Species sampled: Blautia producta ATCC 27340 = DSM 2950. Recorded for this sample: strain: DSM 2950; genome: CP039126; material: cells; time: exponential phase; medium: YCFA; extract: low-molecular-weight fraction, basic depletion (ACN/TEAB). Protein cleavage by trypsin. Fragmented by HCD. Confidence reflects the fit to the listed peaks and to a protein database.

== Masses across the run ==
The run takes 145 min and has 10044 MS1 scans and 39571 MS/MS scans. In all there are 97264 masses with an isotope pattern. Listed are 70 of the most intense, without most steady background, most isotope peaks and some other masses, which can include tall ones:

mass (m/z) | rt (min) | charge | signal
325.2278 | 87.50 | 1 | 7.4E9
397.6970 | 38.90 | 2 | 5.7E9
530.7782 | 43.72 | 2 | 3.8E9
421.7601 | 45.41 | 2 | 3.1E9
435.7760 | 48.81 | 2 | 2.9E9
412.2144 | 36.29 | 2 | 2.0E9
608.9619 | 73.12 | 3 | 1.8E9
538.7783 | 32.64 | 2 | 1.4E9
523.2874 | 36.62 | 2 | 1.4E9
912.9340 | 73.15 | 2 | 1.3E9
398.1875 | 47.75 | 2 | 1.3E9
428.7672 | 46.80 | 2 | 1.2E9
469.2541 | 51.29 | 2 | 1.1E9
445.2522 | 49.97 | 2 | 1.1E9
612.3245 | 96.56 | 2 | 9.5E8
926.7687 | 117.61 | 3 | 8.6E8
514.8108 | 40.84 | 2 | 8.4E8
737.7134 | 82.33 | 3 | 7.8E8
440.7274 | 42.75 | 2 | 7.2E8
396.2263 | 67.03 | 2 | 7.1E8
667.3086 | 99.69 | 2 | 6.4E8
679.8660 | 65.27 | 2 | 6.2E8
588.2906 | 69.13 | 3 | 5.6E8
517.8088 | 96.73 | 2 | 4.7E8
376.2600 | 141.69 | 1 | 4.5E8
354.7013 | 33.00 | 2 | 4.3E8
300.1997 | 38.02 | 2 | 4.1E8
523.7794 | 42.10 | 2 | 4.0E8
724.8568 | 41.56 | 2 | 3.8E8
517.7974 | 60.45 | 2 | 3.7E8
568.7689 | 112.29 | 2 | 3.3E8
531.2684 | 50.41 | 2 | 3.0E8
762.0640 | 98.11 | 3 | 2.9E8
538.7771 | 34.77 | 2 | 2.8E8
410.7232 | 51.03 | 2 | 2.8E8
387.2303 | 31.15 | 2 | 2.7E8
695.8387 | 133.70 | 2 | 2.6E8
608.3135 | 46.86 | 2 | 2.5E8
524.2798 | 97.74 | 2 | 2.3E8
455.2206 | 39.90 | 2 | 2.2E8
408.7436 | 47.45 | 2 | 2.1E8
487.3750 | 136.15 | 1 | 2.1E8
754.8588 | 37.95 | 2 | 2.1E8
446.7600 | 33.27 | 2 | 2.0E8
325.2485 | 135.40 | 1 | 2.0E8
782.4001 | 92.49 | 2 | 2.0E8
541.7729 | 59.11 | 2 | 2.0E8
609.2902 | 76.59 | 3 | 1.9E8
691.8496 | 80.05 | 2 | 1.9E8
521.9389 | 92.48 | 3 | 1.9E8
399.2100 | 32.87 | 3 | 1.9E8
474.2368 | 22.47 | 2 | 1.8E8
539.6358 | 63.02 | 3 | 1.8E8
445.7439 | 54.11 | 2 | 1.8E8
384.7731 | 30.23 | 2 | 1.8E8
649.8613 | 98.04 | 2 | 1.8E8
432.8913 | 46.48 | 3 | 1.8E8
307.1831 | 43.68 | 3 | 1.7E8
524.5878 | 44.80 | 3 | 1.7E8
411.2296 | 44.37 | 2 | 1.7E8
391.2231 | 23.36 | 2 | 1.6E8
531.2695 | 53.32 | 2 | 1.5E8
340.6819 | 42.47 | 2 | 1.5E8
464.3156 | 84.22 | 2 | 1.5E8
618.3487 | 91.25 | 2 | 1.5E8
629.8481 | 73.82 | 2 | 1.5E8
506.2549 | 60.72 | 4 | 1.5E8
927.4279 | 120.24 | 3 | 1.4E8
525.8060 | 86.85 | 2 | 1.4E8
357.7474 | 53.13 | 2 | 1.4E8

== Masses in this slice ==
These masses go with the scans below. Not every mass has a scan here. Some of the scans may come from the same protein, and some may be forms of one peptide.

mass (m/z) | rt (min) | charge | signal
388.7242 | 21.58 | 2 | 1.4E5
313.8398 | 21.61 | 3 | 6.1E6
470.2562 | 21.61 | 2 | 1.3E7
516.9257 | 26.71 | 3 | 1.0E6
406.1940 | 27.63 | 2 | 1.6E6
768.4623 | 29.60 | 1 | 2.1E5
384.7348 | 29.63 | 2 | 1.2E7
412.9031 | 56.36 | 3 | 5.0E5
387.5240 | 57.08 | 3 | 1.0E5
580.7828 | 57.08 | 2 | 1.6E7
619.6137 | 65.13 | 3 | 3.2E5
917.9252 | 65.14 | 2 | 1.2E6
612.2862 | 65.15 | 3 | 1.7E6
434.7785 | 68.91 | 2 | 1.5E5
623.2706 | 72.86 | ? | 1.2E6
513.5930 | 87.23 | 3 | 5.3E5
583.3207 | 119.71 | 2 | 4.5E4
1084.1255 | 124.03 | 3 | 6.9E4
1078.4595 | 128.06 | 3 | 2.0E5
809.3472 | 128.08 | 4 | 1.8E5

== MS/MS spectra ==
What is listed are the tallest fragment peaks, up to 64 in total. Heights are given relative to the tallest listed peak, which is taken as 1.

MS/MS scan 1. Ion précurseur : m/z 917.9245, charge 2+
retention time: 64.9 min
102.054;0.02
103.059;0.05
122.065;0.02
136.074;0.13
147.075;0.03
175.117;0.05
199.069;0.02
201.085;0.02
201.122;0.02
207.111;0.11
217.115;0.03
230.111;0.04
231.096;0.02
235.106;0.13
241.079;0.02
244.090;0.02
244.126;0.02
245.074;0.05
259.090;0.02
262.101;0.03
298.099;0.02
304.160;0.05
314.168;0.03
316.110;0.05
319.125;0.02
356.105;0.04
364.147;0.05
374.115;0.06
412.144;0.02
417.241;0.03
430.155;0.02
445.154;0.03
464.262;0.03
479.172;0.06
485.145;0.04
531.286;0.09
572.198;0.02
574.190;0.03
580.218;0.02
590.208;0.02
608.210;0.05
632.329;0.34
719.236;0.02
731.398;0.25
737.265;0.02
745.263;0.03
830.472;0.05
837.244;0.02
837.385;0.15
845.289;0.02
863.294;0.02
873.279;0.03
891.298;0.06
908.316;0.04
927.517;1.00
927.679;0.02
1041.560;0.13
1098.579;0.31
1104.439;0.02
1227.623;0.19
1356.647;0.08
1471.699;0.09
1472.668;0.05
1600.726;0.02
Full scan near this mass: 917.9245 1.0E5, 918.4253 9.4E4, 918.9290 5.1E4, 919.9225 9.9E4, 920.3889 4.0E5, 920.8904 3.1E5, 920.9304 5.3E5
Fragment matches:
y1: 175.117
y2: 304.160
y3: 417.241
y4: 531.286
y5: 632.329
y6: 731.398
y7: 830.472
y8: 927.517
y8++: 464.262
y9: 1041.560
y10: 1098.579
y11: 1227.623
y13: 1471.699
y14: 1600.726
b2: 235.106
b3: 364.147
b4: 479.172
b5: 608.210
b8: 908.316
b10: 1104.439
b5-H2O: 590.208
b8-NH3: 891.298
a2: 207.111
a5: 580.218
AE internal: 201.085
VT internal: 201.122
EE-CO internal: 231.096
EE-H2O internal: 241.079
ED internal: 245.074
EE internal: 259.090
AED-H2O internal: 298.099
AED internal: 316.110
EDE-H2O internal: 356.105
EDE internal: 374.115
EEGN internal: 430.155
AEDE internal: 445.154
immonium E: 102.054
immonium Y: 136.074
Plausible peptides:
  YAEDEEGNPVVTNIER (secure, 99%)
Source protein: DUF1292 domain-containing protein (GXM18_08345, A0ABX6J9E7)

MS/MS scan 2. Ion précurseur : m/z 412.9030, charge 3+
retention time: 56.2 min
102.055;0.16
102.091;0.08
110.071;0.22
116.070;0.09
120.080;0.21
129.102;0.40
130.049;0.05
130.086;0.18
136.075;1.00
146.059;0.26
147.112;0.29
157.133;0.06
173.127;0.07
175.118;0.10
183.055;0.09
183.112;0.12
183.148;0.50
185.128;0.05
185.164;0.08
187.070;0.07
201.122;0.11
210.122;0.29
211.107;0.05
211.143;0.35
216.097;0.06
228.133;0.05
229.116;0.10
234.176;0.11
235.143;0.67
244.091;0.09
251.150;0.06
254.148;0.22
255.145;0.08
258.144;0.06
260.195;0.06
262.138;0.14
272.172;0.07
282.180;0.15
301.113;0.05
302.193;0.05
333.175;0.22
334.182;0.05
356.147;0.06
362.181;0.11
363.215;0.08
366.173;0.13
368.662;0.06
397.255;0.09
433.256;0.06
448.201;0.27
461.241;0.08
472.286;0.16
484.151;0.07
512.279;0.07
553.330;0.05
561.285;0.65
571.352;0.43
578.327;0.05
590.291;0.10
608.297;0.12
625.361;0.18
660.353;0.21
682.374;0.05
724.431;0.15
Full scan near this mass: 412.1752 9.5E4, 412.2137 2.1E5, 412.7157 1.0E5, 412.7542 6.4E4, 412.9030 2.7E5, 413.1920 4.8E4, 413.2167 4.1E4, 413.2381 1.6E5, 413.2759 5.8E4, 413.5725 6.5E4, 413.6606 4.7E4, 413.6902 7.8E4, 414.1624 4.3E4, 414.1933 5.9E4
Fragment matches:
y1: 147.112
y2: 260.195
y3: 397.255
y4: 512.279
y5: 625.361
y6: 724.431
b2: 228.133
y1-H2O: 129.102
y1-NH3: 130.086
b2-H2O: 210.122
b2-NH3: 211.107
immonium E: 102.055
immonium H: 110.071
Plausible peptides:
  LNEGVVLDHIK (secure, 99%)
Source protein: Aspartate carbamoyltransferase regulatory subunit (GXM18_00515, A0ABX6J5A1)

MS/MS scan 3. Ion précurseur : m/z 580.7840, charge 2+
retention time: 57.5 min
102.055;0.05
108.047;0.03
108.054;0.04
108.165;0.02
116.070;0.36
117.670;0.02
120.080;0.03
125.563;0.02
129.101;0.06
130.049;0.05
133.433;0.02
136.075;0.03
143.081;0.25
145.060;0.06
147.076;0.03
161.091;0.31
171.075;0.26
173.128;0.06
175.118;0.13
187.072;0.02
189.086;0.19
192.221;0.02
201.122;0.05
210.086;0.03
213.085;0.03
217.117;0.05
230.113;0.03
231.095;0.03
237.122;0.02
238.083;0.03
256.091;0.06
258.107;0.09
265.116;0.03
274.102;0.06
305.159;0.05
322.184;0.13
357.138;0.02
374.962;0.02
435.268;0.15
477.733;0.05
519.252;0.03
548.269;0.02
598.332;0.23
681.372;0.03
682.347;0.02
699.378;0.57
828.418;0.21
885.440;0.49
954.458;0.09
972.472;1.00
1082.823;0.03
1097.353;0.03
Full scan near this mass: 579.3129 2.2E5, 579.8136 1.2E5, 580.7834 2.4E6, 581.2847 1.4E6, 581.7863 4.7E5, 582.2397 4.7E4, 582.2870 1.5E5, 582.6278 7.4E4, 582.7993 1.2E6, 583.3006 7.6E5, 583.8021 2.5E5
Fragment matches:
y1: 175.118
y2: 322.184
y3: 435.268
y4: 598.332
y5: 699.378
y6: 828.418
y7: 885.440
y8: 972.472
b2: 189.086
y2-NH3: 305.159
y5-H2O: 681.372
y5-NH3: 682.347
y8-H2O: 954.458
y8-H2O++: 477.733
b2-H2O: 171.075
b3-H2O: 258.107
a2: 161.091
SG internal: 145.060
GE internal: 187.072
ET-H2O internal: 213.085
ET internal: 231.095
TY-CO internal: 237.122
SGE-H2O internal: 256.091
TY internal: 265.116
SGE internal: 274.102
immonium E: 102.055
immonium F: 120.080
immonium Y: 136.075
Plausible peptides:
  STSGETYLFR (secure, 99%)
Source protein: DUF1292 domain-containing protein (GXM18_08345, A0ABX6J9E7)

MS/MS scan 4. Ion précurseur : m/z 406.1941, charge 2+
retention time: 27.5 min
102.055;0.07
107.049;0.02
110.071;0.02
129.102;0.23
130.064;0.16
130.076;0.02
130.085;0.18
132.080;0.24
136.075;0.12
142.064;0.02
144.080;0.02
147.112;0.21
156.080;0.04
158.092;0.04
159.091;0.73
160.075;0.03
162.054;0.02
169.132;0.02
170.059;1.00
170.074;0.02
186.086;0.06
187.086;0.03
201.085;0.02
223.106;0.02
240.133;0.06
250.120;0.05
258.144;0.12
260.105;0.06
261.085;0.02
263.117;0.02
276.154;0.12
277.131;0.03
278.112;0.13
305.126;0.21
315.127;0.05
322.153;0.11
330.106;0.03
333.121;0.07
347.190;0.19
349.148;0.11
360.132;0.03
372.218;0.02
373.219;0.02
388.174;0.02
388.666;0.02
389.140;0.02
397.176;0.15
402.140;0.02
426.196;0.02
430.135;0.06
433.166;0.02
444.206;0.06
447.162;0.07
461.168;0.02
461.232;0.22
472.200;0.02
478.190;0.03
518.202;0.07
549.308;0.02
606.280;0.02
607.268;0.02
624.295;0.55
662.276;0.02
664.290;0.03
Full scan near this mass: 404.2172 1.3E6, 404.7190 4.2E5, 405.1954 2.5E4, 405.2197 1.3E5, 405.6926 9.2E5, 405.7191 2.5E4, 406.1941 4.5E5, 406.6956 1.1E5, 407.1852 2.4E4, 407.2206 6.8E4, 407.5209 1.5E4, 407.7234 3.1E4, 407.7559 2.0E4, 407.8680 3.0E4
Fragment matches: no assignments
Plausible peptides: no reliable match

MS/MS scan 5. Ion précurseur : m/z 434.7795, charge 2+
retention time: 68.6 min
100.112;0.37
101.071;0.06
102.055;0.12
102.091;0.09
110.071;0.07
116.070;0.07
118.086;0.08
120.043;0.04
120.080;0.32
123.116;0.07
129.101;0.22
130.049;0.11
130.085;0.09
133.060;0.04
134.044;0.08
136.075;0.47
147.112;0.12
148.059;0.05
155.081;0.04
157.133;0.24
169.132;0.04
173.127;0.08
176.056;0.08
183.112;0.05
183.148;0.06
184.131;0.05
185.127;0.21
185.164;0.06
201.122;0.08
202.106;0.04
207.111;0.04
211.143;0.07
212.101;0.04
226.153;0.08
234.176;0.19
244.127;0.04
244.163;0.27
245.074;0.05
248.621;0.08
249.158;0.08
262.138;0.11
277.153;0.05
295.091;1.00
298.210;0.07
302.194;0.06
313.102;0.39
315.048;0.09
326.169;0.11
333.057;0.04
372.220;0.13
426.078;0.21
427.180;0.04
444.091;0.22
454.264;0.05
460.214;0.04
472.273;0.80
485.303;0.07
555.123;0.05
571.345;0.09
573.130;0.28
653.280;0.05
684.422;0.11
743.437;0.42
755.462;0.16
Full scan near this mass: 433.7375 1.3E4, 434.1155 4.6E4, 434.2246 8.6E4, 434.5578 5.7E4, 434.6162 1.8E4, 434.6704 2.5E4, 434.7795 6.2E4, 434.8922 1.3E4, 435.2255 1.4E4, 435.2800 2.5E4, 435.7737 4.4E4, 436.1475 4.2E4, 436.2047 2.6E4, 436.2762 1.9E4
Fragment matches:
y1: 147.112
y2: 262.138
y4: 472.273
y5: 571.345
y6: 684.422
y7: 755.462
b2: 185.127
b3: 298.210
y1-H2O: 129.101
y1-NH3: 130.085
y2-H2O: 244.127
y4-H2O: 454.264
a2: 157.133
PLD internal: 326.169
Plausible peptides:
  IALVPLDK (secure, 99%)
Source protein: DUF1292 domain-containing protein (GXM18_08345, A0ABX6J9E7)

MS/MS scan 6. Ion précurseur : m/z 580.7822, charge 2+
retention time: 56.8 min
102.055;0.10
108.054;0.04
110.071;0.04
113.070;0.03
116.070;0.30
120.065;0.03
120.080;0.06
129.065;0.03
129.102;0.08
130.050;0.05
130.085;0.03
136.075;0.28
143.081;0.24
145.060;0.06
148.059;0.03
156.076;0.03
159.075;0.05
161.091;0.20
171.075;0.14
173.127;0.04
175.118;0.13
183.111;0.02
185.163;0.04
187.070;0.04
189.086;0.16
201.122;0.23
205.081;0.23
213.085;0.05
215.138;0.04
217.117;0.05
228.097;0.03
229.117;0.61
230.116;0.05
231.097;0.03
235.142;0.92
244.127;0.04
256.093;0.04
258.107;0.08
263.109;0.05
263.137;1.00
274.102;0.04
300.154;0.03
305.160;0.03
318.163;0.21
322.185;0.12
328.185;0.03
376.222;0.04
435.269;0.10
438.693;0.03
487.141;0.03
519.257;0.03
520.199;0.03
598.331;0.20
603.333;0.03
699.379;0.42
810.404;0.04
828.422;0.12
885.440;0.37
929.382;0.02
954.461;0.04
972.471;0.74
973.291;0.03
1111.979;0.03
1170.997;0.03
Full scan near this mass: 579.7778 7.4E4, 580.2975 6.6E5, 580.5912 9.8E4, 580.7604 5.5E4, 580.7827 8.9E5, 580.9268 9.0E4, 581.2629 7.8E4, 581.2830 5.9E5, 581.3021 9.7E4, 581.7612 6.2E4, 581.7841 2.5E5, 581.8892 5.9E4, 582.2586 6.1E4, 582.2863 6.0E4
The same precursor as scan 3. Shared peaks include that scan's y1, y2, y3, y4, y5, y6, y7 and y8.
Fragment matches:
y1: 175.118
y2: 322.185
y3: 435.269
y4: 598.331
y5: 699.379
y6: 828.422
y7: 885.440
y8: 972.471
b2: 189.086
y2-NH3: 305.160
y6-H2O: 810.404
y8-H2O: 954.461
b2-H2O: 171.075
b3-H2O: 258.107
a2: 161.091
SGE-H2O internal: 256.093
SGE internal: 274.102
immonium E: 102.055
immonium F: 120.080
immonium Y: 136.075
Plausible peptides:
  STSGETYLFR (secure, 99%)
Source protein: DUF1292 domain-containing protein (GXM18_08345, A0ABX6J9E7)

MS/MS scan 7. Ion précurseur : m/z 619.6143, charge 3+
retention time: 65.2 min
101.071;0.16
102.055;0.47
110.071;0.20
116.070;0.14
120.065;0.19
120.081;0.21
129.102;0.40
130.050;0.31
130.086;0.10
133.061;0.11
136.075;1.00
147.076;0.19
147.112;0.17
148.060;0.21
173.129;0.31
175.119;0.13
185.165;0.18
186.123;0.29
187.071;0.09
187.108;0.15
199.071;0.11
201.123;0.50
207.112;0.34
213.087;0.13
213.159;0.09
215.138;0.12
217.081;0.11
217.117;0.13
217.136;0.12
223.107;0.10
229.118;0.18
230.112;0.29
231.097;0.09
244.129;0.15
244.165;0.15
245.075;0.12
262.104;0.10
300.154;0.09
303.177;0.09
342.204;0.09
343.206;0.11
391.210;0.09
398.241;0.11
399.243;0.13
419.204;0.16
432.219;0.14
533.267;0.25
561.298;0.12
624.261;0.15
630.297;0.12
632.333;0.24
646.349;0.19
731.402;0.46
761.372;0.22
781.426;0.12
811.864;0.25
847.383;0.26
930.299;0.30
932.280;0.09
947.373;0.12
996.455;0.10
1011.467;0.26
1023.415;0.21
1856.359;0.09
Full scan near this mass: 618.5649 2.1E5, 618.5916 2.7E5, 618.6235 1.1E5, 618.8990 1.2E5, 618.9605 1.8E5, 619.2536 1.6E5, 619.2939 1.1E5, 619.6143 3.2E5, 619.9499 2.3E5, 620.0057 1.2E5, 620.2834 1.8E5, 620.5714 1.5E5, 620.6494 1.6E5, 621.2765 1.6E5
Fragment matches:
y1: 175.119
y5: 632.333
y6: 731.402
y14++: 811.864
y15++: 847.383
b8: 930.299
a2: 207.112
immonium E: 102.055
immonium Y: 136.075
Plausible peptides:
  YAEDEEGNPVVTNIER, carrying a sodium ion in place of a proton (+21.982 Da) at an undetermined site (uncertain, 40%)
Source protein: DUF1292 domain-containing protein (GXM18_08345, A0ABX6J9E7), if the peptide is right

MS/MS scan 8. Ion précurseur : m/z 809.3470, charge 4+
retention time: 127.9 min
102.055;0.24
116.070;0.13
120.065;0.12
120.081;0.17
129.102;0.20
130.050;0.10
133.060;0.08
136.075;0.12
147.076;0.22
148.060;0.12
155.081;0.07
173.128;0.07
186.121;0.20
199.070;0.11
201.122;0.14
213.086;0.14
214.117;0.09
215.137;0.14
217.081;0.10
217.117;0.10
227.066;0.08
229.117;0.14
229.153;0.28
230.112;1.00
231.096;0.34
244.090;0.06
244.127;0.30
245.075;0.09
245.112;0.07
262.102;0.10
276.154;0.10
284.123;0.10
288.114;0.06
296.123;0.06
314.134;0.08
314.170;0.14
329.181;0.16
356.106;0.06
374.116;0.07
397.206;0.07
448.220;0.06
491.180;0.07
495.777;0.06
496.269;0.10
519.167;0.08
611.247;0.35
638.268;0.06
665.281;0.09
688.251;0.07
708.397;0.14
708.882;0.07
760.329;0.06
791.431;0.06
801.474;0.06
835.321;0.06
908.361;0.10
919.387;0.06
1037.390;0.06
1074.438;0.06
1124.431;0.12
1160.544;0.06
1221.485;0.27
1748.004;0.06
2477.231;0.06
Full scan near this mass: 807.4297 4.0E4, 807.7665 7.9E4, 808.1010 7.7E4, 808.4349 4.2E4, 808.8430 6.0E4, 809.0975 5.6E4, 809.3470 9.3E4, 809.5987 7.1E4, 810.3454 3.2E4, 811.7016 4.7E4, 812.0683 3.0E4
Fragment matches:
y1: 148.060
y2: 276.154
y5: 665.281
y7: 908.361
y9: 1124.431
y10: 1221.485
y10++: 611.247
b2: 245.075
b3: 374.116
y1-H2O: 130.050
b2-H2O: 227.066
b3-H2O: 356.106
b4-H2O: 519.167
a1: 102.055
a2: 217.081
AAA internal: 214.117
PSE-H2O internal: 296.123
PSE internal: 314.134
immonium F: 120.081
immonium Y: 136.075
Plausible peptides:
  EDEYMAAAESFHEFIAGLPSEQDMEEKE at M+2 (probable, 90%)
Source protein: DUF1292 domain-containing protein (GXM18_08345, A0ABX6J9E7)

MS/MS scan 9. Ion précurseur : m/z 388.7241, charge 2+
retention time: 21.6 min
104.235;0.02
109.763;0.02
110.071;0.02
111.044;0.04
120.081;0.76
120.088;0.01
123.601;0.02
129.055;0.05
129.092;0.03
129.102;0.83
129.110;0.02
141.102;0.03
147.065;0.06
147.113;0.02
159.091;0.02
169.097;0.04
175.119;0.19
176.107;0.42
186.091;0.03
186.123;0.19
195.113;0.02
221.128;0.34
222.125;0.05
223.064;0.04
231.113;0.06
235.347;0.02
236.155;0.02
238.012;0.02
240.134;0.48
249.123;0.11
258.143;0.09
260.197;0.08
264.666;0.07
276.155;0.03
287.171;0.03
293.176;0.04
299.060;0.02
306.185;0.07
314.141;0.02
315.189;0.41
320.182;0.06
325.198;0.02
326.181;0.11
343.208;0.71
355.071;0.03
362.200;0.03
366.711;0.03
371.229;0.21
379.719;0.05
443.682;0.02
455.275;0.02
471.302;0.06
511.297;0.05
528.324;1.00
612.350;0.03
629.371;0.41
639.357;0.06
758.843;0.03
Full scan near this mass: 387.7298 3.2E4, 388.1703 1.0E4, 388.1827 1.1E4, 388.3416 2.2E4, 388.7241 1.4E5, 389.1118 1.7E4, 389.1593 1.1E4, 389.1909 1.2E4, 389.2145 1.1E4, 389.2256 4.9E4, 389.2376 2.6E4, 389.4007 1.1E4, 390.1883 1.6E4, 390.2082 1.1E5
Fragment matches:
y1: 175.119
y3: 343.208
y4: 471.302
y4++: 236.155
y5: 528.324
y5++: 264.666
y6: 629.371
y6++: 315.189
b2: 249.123
y3-H2O: 325.198
y3-NH3: 326.181
y5-NH3: 511.297
y6-NH3: 612.350
y6-H2O++: 306.185
b2-H2O: 231.113
a2: 221.128
prec-H2O++: 379.719
PA-CO internal: 141.102
PA internal: 169.097
GK internal: 186.123
TGK internal: 287.171
immonium F: 120.081
Plausible peptides:
  FTGKPAR (secure, 98%)
Source protein: RidA family protein (GXM18_23070, A0ABX6JH86)

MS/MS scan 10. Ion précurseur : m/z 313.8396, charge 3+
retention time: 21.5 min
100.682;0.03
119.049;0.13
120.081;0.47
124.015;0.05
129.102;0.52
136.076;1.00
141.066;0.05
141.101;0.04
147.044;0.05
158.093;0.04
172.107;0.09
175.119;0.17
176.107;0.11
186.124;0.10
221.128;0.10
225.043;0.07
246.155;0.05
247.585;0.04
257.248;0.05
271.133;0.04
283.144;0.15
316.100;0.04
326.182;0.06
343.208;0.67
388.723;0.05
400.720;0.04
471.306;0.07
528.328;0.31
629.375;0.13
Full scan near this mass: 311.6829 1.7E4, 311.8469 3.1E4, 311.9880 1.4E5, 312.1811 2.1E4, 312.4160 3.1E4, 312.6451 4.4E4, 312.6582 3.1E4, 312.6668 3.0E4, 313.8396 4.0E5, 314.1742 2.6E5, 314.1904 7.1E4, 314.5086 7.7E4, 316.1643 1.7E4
Compared with scan 9, this peptide measures about 163.06 Da heavier. The two peak together, so the shorter may have broken off the longer in the ion source. Recurring here: that scan's y1, y3, y4, y5 and y6.
Fragment matches:
y1: 175.119
y2: 246.155
y3: 343.208
y3++: 172.107
y4: 471.306
y5: 528.328
y6: 629.375
y7++: 388.723
y1-NH3: 158.093
y3-NH3: 326.182
a2: 283.144
GK internal: 186.124
immonium F: 120.081
immonium Y: 136.076
Plausible peptides:
  YFTGKPAR (secure, 99%)
Source protein: RidA family protein (GXM18_23070, A0ABX6JH86)

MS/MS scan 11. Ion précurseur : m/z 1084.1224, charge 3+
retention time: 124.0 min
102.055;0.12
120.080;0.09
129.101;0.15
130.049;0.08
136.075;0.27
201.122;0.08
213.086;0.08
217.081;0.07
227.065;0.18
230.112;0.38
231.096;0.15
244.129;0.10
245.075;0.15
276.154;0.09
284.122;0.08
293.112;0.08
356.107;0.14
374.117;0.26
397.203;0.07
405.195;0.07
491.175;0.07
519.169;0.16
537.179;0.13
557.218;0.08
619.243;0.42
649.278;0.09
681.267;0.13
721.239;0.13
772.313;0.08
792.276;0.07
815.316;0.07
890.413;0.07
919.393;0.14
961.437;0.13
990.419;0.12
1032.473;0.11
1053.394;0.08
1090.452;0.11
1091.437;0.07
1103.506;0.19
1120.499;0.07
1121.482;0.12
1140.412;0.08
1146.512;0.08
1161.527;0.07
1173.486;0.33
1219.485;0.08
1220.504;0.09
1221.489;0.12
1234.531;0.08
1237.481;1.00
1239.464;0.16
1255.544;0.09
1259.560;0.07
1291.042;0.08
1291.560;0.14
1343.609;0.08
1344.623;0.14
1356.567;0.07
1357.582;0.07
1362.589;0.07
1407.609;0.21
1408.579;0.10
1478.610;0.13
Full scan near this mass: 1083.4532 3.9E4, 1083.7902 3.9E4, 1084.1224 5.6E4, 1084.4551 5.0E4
Fragment matches:
y2: 276.154
y3: 405.195
y5: 681.267
y8: 1053.394
y10: 1237.481
y10++: 619.243
y13: 1478.610
y22++: 1255.544
b2: 245.075
b3: 374.117
b4: 537.179
y1-H2O: 130.049
y10-CH4SO: 1173.486
b2-H2O: 227.065
b3-H2O: 356.107
b4-H2O: 519.169
b6-H2O: 721.239
b7-H2O: 792.276
a1: 102.055
a2: 217.081
EY internal: 293.112
PSEQD internal: 557.218
immonium F: 120.080
immonium Y: 136.075
Plausible peptides:
  EDEYMAAAESFHEFIAGLPSEQDM[+15.9949]EEKE at M+2 (probable, 90%)
Source protein: DUF1292 domain-containing protein (GXM18_08345, A0ABX6J9E7)

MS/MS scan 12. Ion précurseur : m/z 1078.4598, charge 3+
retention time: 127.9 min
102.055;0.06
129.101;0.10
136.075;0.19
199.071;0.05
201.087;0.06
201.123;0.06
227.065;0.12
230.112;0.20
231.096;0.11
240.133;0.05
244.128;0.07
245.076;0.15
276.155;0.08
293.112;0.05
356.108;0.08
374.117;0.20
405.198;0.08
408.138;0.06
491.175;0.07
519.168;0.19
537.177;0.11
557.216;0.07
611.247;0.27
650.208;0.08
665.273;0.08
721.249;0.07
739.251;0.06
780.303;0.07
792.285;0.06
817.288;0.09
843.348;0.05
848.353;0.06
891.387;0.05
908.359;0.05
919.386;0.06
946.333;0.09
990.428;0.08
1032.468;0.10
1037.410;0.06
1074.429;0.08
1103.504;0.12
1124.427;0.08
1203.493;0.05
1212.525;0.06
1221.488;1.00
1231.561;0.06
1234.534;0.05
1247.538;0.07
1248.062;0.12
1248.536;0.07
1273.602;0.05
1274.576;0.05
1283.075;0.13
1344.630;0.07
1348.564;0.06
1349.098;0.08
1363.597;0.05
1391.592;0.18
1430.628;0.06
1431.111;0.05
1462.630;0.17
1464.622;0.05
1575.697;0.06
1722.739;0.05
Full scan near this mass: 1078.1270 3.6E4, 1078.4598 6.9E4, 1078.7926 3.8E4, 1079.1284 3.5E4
Fragment matches:
y2: 276.155
y3: 405.198
y5: 665.273
y6: 780.303
y7: 908.359
y8: 1037.410
y9: 1124.427
y10: 1221.488
y10++: 611.247
y12: 1391.592
y13: 1462.630
y14: 1575.697
y22++: 1247.538
y23++: 1283.075
y24++: 1348.564
b2: 245.076
b3: 374.117
b4: 537.177
b6: 739.251
y10-H2O: 1203.493
y19-NH3++: 1103.504
y23-NH3++: 1274.576
b2-H2O: 227.065
b3-H2O: 356.108
b4-H2O: 519.168
b5-H2O: 650.208
b6-H2O: 721.249
b7-H2O: 792.285
a1: 102.055
AE internal: 201.087
EY internal: 293.112
DEY internal: 408.138
PSEQD internal: 557.216
immonium Y: 136.075
Plausible peptides:
  EDEYMAAAESFHEFIAGLPSEQDMEEKE at M+1 (secure, 99%)
Source protein: DUF1292 domain-containing protein (GXM18_08345, A0ABX6J9E7)

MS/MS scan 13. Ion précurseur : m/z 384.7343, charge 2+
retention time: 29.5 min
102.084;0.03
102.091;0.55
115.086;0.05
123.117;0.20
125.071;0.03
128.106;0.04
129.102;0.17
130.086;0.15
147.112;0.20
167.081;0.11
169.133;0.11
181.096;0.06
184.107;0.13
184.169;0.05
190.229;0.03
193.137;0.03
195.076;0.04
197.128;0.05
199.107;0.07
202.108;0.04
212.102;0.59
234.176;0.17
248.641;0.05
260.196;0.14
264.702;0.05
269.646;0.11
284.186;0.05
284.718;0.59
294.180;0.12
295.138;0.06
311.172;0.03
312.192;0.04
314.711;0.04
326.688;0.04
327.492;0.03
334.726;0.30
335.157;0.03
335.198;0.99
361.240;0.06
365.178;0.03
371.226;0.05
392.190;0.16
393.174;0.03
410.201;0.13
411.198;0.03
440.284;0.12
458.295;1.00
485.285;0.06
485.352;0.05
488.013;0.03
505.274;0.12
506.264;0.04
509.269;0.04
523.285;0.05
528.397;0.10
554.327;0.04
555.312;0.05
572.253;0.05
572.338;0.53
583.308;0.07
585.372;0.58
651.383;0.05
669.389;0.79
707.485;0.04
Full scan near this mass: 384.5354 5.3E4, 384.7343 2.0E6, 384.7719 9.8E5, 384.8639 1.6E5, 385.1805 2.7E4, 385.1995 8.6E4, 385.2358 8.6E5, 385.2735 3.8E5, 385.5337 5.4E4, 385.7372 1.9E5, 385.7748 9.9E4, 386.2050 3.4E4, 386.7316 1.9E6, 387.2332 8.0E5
Fragment matches:
y1: 147.112
y2: 260.196
y3: 361.240
y4: 458.295
y5: 572.338
y6: 669.389
y6++: 335.198
b2: 197.128
b3: 311.172
b5: 509.269
y1-H2O: 129.102
y1-NH3: 130.086
y4-H2O: 440.284
y5-H2O: 554.327
y5-NH3: 555.312
y6-H2O: 651.383
y6-NH3++: 326.688
a2: 169.133
PT-H2O internal: 181.096
PN-CO internal: 184.107
PT internal: 199.107
PN internal: 212.102
PTI-H2O internal: 294.180
PTI internal: 312.192
PNPT internal: 410.201
PNPTI internal: 523.285
Plausible peptides:
  VPNPTIK (secure, 99%)
Source protein: DUF1292 domain-containing protein (GXM18_08345, A0ABX6J9E7)

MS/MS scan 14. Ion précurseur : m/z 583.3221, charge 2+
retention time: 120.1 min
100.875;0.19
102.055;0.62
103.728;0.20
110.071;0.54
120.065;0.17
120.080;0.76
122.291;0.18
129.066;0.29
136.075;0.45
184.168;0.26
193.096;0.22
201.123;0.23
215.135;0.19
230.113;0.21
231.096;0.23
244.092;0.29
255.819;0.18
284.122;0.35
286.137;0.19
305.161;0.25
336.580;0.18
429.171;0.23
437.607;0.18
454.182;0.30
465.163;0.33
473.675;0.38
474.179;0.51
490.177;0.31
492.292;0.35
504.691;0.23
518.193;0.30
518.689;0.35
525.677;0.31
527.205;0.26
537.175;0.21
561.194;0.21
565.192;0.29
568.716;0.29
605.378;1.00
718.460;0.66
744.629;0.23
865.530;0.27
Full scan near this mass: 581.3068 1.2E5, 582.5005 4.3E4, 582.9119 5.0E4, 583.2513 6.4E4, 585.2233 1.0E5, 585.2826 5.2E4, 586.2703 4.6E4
Fragment matches:
y4: 492.292
y5: 605.378
y6: 718.460
y7: 865.530
b2: 129.066
y2-NH3: 305.161
AGD internal: 244.092
immonium F: 120.080
Plausible peptides:
  GAGDFILAVFR (probable, 95%)
Source protein: Tetratricopeptide repeat protein (GXM18_20925, A0ABX6JG11)

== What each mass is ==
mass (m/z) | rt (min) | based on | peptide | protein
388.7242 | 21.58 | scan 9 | FTGKPAR | RidA family protein (A0ABX6JH86)
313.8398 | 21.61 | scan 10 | YFTGKPAR | RidA family protein (A0ABX6JH86)
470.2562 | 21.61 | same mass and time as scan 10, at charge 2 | YFTGKPAR | RidA family protein (A0ABX6JH86)
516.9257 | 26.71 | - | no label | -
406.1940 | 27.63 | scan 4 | no label | -
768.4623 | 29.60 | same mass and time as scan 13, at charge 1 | VPNPTIK | DUF1292 domain-containing protein (A0ABX6J9E7)
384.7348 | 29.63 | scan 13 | VPNPTIK | DUF1292 domain-containing protein (A0ABX6J9E7)
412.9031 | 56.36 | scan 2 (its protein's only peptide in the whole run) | LNEGVVLDHIK | Aspartate carbamoyltransferase regulatory subunit (A0ABX6J5A1) (rests on one peptide)
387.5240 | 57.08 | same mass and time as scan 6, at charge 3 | STSGETYLFR | DUF1292 domain-containing protein (A0ABX6J9E7)
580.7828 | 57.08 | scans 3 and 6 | STSGETYLFR | DUF1292 domain-containing protein (A0ABX6J9E7)
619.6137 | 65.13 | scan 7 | YAEDEEGNPVVTNIER, carrying a sodium ion in place of a proton (+21.982 Da) at an undetermined site (only a guess) | DUF1292 domain-containing protein (A0ABX6J9E7), if the peptide is right
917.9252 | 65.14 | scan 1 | YAEDEEGNPVVTNIER | DUF1292 domain-containing protein (A0ABX6J9E7)
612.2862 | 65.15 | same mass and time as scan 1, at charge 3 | YAEDEEGNPVVTNIER | DUF1292 domain-containing protein (A0ABX6J9E7)
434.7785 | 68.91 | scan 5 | IALVPLDK | DUF1292 domain-containing protein (A0ABX6J9E7)
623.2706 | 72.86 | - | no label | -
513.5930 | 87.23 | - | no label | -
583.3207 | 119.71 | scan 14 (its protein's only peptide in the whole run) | GAGDFILAVFR | Tetratricopeptide repeat protein (A0ABX6JG11) (rests on one peptide)
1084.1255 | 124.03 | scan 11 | EDEYMAAAESFHEFIAGLPSEQDM[+15.9949]EEKE at M+2 | DUF1292 domain-containing protein (A0ABX6J9E7)
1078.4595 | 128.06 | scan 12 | EDEYMAAAESFHEFIAGLPSEQDMEEKE at M+1 | DUF1292 domain-containing protein (A0ABX6J9E7)
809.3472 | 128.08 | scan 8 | EDEYMAAAESFHEFIAGLPSEQDMEEKE at M+2 | DUF1292 domain-containing protein (A0ABX6J9E7)

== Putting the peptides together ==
- Scans 1, 3, 5, 6, 8, 11, 12 and 13: 5 peptides of DUF1292 domain-containing protein (GXM18_08345, A0ABX6J9E7). These scans cover residues 36-42, 68-75 and 79-132 of its 132 residues. Scan 7 may belong here too.
- Scans 9 and 10: 2 peptides of RidA family protein (GXM18_23070, A0ABX6JH86). These scans cover residues 94-101 of its 123 residues.